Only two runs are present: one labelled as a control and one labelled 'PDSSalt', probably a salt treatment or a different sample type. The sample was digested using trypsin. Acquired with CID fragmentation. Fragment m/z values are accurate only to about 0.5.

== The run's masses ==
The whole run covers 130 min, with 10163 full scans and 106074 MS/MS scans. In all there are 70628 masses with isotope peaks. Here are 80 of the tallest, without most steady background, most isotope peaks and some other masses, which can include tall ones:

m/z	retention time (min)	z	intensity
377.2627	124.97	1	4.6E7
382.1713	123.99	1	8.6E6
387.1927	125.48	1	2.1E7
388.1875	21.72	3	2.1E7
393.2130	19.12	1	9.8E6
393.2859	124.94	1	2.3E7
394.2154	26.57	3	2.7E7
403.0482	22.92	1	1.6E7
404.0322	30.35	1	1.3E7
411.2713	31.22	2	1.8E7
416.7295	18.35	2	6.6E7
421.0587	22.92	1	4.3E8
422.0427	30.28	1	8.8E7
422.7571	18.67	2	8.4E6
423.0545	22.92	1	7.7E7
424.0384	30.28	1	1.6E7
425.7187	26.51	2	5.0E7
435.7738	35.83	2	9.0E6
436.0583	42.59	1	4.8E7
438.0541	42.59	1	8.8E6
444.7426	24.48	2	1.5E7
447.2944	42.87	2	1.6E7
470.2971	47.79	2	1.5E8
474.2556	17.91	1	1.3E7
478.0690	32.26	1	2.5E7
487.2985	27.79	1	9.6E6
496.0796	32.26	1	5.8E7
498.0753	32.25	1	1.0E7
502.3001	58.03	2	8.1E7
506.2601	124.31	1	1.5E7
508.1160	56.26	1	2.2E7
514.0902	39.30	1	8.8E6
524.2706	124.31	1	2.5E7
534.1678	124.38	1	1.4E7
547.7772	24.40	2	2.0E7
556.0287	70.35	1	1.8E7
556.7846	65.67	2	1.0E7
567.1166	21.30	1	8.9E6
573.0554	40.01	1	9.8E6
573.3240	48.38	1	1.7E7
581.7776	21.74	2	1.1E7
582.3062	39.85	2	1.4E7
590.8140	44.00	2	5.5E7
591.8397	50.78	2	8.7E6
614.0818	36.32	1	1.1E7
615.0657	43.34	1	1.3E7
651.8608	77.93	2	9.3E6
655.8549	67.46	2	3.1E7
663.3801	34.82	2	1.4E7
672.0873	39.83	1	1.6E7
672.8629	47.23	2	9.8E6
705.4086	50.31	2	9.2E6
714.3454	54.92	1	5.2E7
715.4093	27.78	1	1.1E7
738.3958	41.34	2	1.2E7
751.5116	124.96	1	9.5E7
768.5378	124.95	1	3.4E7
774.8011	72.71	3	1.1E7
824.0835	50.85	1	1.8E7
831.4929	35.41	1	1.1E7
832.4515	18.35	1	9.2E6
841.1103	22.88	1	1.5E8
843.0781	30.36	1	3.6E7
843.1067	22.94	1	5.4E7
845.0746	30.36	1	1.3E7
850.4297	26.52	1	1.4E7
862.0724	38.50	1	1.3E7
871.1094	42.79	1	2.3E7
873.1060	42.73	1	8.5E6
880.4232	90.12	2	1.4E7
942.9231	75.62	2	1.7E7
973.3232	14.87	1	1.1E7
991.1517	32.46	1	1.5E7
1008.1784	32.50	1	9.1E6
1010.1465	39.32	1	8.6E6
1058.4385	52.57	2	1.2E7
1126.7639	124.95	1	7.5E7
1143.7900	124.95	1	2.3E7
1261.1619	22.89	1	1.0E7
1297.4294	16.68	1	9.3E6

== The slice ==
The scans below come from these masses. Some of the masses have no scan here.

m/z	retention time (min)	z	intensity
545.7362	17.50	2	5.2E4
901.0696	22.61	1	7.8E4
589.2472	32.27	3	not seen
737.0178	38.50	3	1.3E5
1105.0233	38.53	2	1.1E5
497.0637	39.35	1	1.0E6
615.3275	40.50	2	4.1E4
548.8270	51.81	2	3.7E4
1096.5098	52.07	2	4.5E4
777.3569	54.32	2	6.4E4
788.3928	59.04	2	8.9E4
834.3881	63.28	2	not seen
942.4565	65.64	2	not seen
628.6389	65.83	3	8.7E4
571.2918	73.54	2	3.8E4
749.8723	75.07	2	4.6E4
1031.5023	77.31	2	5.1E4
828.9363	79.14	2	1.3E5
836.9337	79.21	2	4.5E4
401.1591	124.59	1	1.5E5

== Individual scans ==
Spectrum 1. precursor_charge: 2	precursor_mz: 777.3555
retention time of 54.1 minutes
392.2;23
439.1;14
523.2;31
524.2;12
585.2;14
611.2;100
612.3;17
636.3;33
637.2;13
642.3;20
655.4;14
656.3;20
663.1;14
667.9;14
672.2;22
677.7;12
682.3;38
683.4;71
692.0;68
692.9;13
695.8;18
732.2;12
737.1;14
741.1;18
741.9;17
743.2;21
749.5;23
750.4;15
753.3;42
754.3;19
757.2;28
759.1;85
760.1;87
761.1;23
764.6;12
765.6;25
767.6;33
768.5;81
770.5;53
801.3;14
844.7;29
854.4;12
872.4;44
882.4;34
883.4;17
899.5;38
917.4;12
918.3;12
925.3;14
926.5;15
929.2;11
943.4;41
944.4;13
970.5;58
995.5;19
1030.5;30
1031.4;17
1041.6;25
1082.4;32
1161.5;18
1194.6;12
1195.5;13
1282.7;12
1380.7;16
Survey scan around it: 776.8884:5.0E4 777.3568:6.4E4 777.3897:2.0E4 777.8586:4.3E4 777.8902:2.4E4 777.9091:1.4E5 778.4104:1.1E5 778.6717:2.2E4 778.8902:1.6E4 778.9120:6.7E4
Putative peptide: DNELSLEAAGDYTR, probability 99%
Interpreted peaks:
- y3, 439.1
- y5, 611.2
- y5 iso1, 612.3
- y12++, 663.1
- b6, 672.2
- y6, 682.3
- y7, 753.3
- y7 iso1, 754.3
- prec-H2O++, 768.5
- b7, 801.3
- b8-H2O, 854.4
- b8, 872.4
- y8, 882.4
- y8 iso1, 883.4
- b9-H2O, 925.3
- b9-NH3, 926.5
- b9, 943.4
- b9 iso1, 944.4
- y9, 995.5
- y10, 1082.4
- y11, 1195.5

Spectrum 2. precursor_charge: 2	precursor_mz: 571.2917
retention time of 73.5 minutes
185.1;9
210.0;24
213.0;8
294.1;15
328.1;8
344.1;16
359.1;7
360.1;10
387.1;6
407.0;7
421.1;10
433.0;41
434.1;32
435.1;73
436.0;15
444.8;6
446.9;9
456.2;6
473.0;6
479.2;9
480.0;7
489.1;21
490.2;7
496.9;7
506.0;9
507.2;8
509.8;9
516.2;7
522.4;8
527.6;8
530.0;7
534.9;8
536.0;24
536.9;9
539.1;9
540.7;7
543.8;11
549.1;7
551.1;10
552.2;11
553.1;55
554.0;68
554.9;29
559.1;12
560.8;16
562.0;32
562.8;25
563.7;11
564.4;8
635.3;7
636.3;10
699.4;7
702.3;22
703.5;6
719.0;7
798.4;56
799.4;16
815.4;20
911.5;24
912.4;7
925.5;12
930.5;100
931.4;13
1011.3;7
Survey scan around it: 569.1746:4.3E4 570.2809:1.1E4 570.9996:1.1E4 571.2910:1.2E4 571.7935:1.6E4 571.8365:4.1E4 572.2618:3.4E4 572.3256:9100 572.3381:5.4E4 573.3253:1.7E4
Putative peptide: DDIYEVIFK, probability 99%
Interpreted peaks:
- b2-H2O, 213.0
- y2, 294.1
- b3, 344.1
- y7++, 456.2
- prec-H2O++, 562.0
- y5, 635.3
- b5, 636.3
- y6, 798.4
- y6 iso1, 799.4
- y7, 911.5
- y7 iso1, 912.4

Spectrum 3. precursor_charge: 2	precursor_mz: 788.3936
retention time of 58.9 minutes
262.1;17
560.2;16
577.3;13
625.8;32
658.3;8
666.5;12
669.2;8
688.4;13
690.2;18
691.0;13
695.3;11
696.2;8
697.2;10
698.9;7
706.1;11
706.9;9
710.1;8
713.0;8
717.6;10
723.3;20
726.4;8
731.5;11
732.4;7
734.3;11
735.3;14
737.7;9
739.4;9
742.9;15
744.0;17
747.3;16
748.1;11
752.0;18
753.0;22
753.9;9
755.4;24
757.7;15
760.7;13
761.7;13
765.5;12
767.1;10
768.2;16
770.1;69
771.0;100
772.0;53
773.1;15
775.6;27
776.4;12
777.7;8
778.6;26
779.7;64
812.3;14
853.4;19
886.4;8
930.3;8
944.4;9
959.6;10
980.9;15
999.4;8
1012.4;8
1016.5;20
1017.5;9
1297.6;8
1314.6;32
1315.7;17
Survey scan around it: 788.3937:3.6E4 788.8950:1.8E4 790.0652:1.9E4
Putative peptide: (-17.03)-QTIPHYYLTVDSR, probability 99%
Interpreted peaks:
- y2, 262.1
- b5, 560.2
- y5, 577.3
- y10++, 625.8
- b11++, 658.3
- y6, 690.2
- b6, 723.3
- prec-H2O++, 779.7
- y7, 853.4
- b7, 886.4
- y8, 1016.5
- y8 iso1, 1017.5
- b11-NH3, 1297.6
- b11, 1314.6
- b11 iso1, 1315.7

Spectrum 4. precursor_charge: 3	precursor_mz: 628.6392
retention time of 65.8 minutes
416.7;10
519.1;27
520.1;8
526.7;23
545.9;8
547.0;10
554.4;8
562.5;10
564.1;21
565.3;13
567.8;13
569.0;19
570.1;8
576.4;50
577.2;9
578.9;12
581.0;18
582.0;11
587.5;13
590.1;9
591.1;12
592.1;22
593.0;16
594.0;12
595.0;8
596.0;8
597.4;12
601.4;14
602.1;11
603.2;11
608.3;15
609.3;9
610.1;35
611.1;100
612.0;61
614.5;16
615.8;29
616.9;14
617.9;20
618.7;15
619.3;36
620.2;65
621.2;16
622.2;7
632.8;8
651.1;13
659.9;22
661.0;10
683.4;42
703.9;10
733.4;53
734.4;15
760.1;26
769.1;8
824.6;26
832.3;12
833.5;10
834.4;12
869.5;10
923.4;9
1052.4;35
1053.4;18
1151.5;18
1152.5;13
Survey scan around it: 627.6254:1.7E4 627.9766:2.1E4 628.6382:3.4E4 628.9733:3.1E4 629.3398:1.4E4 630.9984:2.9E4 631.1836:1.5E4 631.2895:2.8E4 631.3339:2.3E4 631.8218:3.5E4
Putative peptide: FAEINNAYEVLTDQEK, probability 99%
Interpreted peaks:
- y7++, 416.7
- y4, 519.1
- y4 iso1, 520.1
- b9++, 526.7
- b10++, 576.4
- y5, 620.2
- y5 iso1, 621.2
- b11++, 632.8
- b12++, 683.4
- y6, 733.4
- y6 iso1, 734.4
- y13++, 769.1
- y7, 832.3
- b15++, 869.5
- b8, 923.4
- b9, 1052.4
- b9 iso1, 1053.4
- b10, 1151.5
- b10 iso1, 1152.5

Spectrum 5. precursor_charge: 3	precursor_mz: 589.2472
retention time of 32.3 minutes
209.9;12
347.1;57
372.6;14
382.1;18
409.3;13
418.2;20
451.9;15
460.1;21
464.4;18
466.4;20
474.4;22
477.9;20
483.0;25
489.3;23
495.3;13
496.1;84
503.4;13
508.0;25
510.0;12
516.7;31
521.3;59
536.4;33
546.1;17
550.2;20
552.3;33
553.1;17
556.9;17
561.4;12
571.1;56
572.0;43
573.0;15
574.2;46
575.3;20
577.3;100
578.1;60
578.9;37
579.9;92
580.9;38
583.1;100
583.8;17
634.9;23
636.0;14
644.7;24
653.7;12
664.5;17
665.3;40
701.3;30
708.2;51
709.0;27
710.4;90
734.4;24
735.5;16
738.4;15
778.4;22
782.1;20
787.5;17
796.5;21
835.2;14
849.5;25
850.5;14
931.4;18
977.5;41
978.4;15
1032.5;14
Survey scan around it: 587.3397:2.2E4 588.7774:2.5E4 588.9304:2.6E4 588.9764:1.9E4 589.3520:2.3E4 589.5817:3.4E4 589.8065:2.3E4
Putative peptide: FMAHDEAETC(+57.02)NIGDR, probability 99%
Interpreted peaks:
- y3, 347.1
- y7++, 418.2
- y4, 460.1
- b8++, 466.4
- y8++, 483.0
- b9++, 516.7
- y5, 574.2
- y5 iso1, 575.3
- y10++, 583.1
- b11++, 653.7
- b12-H2O++, 701.3
- b12++, 710.4
- y6, 734.4
- b14-H2O++, 787.5
- b14++, 796.5
- y7, 835.2
- b8, 931.4
- b9, 1032.5

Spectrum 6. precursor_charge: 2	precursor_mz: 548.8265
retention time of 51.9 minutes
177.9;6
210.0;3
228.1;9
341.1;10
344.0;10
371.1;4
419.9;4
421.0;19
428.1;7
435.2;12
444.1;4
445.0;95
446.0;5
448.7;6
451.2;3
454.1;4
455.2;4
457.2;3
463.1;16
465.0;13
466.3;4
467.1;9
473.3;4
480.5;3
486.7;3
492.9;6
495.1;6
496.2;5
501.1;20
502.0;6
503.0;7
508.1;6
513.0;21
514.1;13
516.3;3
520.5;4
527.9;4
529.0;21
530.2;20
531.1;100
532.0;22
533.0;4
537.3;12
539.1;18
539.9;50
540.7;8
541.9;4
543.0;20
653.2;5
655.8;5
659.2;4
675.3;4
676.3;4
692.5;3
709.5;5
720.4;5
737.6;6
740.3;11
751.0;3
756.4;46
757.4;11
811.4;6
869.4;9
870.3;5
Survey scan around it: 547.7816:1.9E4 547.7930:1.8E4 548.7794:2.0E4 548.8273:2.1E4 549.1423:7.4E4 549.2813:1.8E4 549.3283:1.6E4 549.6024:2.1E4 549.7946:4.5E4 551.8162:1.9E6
Putative peptide: LNIPSALVNR, probability 98%
Interpreted peaks:
- b2-H2O, 210.0
- b2, 228.1
- b3, 341.1
- y3-NH3, 371.1
- y8++, 435.2
- y4, 501.1
- y4 iso1, 502.0
- prec-H2O++, 539.9
- b7, 709.5
- y7, 756.4
- y7 iso1, 757.4
- y8, 869.4
- y8 iso1, 870.3

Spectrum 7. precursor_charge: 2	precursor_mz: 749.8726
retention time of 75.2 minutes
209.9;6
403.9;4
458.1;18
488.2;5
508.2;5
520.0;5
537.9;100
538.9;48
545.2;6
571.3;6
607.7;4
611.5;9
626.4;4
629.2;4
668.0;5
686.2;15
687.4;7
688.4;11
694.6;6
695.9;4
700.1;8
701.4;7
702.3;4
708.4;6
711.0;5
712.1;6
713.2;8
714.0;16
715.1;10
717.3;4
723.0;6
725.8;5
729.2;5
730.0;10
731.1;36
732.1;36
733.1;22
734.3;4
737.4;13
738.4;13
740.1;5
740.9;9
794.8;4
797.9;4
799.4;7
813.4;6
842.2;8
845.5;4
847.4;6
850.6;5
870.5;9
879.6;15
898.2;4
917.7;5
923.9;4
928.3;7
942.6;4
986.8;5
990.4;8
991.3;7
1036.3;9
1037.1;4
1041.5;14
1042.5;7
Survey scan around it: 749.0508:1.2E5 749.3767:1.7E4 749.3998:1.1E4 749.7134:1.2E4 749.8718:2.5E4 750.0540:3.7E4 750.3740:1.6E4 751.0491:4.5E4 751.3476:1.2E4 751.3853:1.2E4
Putative peptide: DGLDDLALDIPDAR, probability 75%
Interpreted peaks:
- y4, 458.1
- a5, 488.2
- y5, 571.3
- b6, 629.2
- y6, 686.2
- y6 iso1, 687.4
- prec-H2O++, 740.9
- y7, 799.4
- b8, 813.4
- y8, 870.5
- b9, 928.3
- b10, 1041.5
- b10 iso1, 1042.5

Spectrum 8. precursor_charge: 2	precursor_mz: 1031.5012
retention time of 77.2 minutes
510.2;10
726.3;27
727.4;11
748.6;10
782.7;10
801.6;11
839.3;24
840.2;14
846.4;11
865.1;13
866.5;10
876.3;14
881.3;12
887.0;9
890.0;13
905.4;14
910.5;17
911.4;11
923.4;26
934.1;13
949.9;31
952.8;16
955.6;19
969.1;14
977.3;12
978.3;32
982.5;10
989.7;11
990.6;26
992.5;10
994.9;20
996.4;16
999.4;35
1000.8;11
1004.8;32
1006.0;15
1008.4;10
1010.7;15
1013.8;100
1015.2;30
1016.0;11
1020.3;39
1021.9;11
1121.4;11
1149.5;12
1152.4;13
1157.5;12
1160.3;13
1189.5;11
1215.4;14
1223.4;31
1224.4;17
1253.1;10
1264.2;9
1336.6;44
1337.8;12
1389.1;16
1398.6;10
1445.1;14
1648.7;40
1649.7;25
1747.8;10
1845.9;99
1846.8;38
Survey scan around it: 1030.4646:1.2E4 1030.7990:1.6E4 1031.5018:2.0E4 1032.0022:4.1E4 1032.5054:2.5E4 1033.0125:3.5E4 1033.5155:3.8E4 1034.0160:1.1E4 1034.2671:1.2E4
Putative peptide: NAEVPDDDGPAAALPDVVVPT, probability 90%
Interpreted peaks:
- y7, 726.3
- y7 iso1, 727.4
- y8 or b8-NH3, 839.3
- y9, 910.5
- y9 iso1, 911.4
- y12, 1149.5
- b12, 1152.4
- b13, 1223.4
- b13 iso1, 1224.4
- b14, 1336.6
- b14 iso1, 1337.8
- y17, 1648.7
- y17 iso1, 1649.7
- y18, 1747.8
- b19, 1845.9
- b19 iso1, 1846.8

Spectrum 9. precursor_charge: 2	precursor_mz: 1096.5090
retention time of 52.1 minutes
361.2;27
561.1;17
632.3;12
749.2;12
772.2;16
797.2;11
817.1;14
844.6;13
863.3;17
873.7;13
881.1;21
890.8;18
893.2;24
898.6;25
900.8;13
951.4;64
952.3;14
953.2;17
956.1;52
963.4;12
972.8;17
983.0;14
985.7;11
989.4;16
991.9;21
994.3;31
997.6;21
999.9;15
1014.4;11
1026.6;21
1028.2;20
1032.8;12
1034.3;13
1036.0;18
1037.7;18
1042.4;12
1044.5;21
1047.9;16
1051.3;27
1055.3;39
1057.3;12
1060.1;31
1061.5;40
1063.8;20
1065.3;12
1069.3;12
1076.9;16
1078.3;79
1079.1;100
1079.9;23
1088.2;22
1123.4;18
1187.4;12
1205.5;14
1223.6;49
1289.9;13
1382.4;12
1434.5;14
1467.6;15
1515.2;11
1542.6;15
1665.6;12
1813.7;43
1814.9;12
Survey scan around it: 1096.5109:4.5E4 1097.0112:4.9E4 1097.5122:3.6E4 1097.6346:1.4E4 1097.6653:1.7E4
Putative peptide: (-17.03)-QVANATNDTAGDGTTC(+57.02)ATVLTK, probability 99%
Interpreted peaks:
- y3, 361.2
- y5, 561.1
- y6, 632.3
- b8, 797.2
- b10-H2O, 951.4
- y19++, 956.1
- y9, 994.3
- b11, 1026.6
- y10, 1051.3
- b12-H2O, 1123.4
- y12, 1223.6
- b15-H2O, 1382.4
- b16-H2O, 1542.6
- b19-H2O, 1813.7
- b19-H2O iso1, 1814.9

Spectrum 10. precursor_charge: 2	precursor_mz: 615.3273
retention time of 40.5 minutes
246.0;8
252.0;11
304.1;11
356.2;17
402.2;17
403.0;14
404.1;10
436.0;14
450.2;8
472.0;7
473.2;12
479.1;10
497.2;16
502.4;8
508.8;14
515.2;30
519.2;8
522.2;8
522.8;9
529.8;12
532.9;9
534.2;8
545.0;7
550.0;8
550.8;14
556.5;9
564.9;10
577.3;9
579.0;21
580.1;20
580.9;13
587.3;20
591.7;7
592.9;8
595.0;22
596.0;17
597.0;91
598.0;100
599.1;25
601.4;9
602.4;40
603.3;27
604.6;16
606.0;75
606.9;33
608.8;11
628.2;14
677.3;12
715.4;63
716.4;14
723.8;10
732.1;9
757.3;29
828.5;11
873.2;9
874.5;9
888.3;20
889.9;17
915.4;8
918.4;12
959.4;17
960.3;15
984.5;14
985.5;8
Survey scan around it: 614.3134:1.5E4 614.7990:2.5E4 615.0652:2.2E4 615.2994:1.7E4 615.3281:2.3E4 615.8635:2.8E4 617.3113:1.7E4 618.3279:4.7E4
Putative peptide: ADQSLIEAGVAR, probability 99%
Interpreted peaks:
- y2, 246.0
- b4 or y4, 402.2
- y5, 473.2
- b5-H2O, 497.2
- b5, 515.2
- y10++, 522.2
- y6, 602.4
- prec-H2O++, 606.0
- y7, 715.4
- y7 iso1, 716.4
- b7, 757.3
- y8, 828.5
- y9, 915.4
- b10, 984.5
- b10 iso1, 985.5

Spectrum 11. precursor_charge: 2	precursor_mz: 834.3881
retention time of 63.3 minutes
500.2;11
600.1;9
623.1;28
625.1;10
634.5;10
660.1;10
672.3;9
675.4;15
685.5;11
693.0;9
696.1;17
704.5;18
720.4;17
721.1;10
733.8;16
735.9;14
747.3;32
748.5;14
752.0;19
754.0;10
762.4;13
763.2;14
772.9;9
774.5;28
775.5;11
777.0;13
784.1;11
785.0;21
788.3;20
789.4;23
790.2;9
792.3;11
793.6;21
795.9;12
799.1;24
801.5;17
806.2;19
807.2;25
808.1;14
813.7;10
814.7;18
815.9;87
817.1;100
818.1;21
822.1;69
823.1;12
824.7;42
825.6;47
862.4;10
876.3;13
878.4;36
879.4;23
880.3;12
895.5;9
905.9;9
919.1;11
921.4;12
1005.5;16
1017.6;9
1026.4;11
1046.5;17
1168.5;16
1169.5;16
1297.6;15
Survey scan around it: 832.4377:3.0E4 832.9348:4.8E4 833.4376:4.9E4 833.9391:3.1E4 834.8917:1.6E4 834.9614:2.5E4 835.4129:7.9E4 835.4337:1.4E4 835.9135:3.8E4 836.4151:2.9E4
Putative peptide: WAIEYEEPAGEAFR, probability 85%
Interpreted peaks:
- b4, 500.2
- y7, 747.3
- b6-H2O, 774.5
- b6-H2O iso1, 775.5
- b6, 792.3
- prec-H2O++, 825.6
- y8, 876.3
- b7, 921.4
- y9, 1005.5
- y10, 1168.5
- y11, 1297.6

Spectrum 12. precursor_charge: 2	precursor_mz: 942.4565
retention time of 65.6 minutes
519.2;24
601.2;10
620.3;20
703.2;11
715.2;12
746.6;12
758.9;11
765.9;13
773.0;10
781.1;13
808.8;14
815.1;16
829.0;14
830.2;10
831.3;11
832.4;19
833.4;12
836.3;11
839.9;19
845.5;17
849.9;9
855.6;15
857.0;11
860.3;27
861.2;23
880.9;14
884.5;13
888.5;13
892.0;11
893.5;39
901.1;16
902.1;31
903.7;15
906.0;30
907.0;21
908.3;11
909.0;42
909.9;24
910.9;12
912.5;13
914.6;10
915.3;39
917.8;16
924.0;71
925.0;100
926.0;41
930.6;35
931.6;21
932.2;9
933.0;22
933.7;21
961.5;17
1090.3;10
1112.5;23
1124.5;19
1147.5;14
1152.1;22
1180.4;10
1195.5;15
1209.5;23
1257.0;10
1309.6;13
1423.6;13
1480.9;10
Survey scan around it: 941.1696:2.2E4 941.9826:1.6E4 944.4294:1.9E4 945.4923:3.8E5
The same neutral mass as scan 4, in a different charge state and at about the same time. Shared peaks include that scan's y4, y5 and y7.
Putative peptide: FAEINNAYEVLTDQEK, probability 99%
Interpreted peaks:
- y4, 519.2
- y5, 620.3
- y7, 832.4
- y7 iso1, 833.4
- prec-H2O++, 933.7
- y8, 961.5
- y9, 1124.5
- y10, 1195.5
- y11, 1309.6
- y12, 1423.6
- b13, 1480.9

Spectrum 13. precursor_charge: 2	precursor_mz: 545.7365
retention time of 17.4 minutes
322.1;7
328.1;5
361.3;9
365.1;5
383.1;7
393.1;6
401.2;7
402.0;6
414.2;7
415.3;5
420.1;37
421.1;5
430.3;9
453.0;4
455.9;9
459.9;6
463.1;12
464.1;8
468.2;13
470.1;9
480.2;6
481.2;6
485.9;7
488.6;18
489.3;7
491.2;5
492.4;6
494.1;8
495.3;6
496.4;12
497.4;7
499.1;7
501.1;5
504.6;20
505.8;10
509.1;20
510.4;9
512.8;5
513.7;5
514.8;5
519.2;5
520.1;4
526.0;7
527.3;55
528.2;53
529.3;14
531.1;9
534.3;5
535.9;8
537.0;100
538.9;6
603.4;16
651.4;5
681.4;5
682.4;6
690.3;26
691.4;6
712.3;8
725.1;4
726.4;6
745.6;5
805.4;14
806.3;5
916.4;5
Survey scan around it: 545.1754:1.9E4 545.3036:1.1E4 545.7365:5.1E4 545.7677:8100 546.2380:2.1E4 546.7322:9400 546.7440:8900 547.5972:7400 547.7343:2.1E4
Putative peptide: GGGGGDSGGQWR, probability 99%
Interpreted peaks:
- y2, 361.3
- b6, 401.2
- y3, 489.3
- b8-H2O, 527.3
- prec-H2O++, 537.0
- y5, 603.4
- y6, 690.3
- y6 iso1, 691.4
- b10-H2O, 712.3
- y7, 805.4
- y7 iso1, 806.3
- b11, 916.4

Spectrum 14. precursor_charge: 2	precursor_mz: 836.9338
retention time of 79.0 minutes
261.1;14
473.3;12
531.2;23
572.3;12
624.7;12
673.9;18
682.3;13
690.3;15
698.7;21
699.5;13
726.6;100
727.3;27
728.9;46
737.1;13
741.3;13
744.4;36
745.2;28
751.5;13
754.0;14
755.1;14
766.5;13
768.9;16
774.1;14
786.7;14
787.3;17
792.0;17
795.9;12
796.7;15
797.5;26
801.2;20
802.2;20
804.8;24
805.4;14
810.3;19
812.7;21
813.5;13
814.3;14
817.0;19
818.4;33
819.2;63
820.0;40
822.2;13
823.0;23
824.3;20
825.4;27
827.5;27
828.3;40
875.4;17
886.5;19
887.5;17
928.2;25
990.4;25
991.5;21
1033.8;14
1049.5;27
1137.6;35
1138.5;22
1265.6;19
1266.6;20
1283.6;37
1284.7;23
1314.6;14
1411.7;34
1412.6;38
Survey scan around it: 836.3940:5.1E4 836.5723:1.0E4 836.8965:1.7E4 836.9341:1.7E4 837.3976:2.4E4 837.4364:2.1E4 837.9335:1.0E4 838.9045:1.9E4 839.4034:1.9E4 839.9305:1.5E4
Putative peptide: YLLSM(+15.99)YGNALGDLVK, probability 99%
Interpreted peaks:
- y5, 531.2
- b6, 787.3
- y9, 886.5
- y10, 1049.5
- y12-H2O, 1265.6
- y12-NH3, 1266.6
- y12, 1283.6
- y12 iso1, 1284.7
- b12, 1314.6

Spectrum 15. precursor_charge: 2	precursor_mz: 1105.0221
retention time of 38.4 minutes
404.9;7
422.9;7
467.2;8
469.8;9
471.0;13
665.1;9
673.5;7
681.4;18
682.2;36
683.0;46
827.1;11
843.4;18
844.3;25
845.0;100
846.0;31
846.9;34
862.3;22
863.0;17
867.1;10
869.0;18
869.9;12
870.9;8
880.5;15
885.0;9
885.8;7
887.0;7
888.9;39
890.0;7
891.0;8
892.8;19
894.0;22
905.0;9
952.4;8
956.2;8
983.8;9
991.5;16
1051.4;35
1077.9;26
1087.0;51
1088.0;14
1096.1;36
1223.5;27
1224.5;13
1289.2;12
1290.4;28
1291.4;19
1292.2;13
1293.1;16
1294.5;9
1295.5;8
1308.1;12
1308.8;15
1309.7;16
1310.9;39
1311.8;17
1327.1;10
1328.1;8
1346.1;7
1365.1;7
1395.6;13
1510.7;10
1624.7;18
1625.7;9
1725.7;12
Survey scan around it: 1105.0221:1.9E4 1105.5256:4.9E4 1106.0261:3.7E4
Putative peptide: QVANATNDTAGDGTTC(+57.02)ATVLTK, probability 90%
Interpreted peaks:
- b5-NH3, 467.2
- b7-H2O, 681.4
- b7-NH3, 682.2
- y20++, 991.5
- y10, 1051.4
- prec-H2O++, 1096.1
- y12, 1223.5
- y12 iso1, 1224.5
- y13, 1294.5
- y13 iso1, 1295.5
- y14, 1395.6
- y15, 1510.7
- y16, 1624.7
- y16 iso1, 1625.7
- y17, 1725.7

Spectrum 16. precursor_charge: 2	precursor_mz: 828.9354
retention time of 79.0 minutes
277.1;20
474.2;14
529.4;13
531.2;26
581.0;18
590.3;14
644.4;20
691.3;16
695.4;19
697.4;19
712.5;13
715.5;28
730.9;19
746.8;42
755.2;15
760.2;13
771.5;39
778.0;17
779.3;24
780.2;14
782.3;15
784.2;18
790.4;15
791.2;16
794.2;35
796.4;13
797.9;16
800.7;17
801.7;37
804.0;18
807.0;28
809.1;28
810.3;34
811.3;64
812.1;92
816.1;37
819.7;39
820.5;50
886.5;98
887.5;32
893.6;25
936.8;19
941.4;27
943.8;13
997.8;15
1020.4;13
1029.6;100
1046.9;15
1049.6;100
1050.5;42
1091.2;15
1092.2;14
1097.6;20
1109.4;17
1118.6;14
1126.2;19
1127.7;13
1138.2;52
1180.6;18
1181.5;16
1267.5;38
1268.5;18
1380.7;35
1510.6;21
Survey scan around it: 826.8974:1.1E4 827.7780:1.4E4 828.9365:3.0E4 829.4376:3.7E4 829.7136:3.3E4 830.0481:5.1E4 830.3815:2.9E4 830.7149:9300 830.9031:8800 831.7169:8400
Compared with scan 14, this peptide measures about 16.00 Da lighter. Recurring here: that scan's y5, y9 and y10. Moved by the same mass: scan 14's b6 to 771.5, y12 to 1267.5.
Putative peptide: YLLSMYGNALGDLVK, probability 99%
Interpreted peaks:
- b2, 277.1
- y4, 474.2
- y5, 531.2
- b5-H2O, 590.3
- y6, 644.4
- y7-H2O, 697.4
- y7, 715.5
- b6, 771.5
- prec-H2O++, 819.7
- y9, 886.5
- y9 iso1, 887.5
- y10, 1049.6
- y10 iso1, 1050.5
- b10-NH3, 1109.4
- y11, 1180.6
- y11 iso1, 1181.5
- y12, 1267.5
- y12 iso1, 1268.5
- y13, 1380.7
- b14, 1510.6

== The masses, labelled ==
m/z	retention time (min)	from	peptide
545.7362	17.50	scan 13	GGGGGDSGGQWR
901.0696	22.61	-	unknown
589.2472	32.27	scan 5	FMAHDEAETC(+57.02)NIGDR
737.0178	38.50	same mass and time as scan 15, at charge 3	QVANATNDTAGDGTTC(+57.02)ATVLTK
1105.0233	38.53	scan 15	QVANATNDTAGDGTTC(+57.02)ATVLTK
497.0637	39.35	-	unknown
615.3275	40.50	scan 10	ADQSLIEAGVAR
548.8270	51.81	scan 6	LNIPSALVNR
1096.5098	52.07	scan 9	(-17.03)-QVANATNDTAGDGTTC(+57.02)ATVLTK
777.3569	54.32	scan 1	DNELSLEAAGDYTR
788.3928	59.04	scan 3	(-17.03)-QTIPHYYLTVDSR
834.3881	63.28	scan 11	WAIEYEEPAGEAFR
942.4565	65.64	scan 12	FAEINNAYEVLTDQEK
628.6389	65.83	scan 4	FAEINNAYEVLTDQEK
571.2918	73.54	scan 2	DDIYEVIFK
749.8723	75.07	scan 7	DGLDDLALDIPDAR (uncertain)
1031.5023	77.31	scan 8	NAEVPDDDGPAAALPDVVVPT
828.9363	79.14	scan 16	YLLSMYGNALGDLVK
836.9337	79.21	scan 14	YLLSM(+15.99)YGNALGDLVK
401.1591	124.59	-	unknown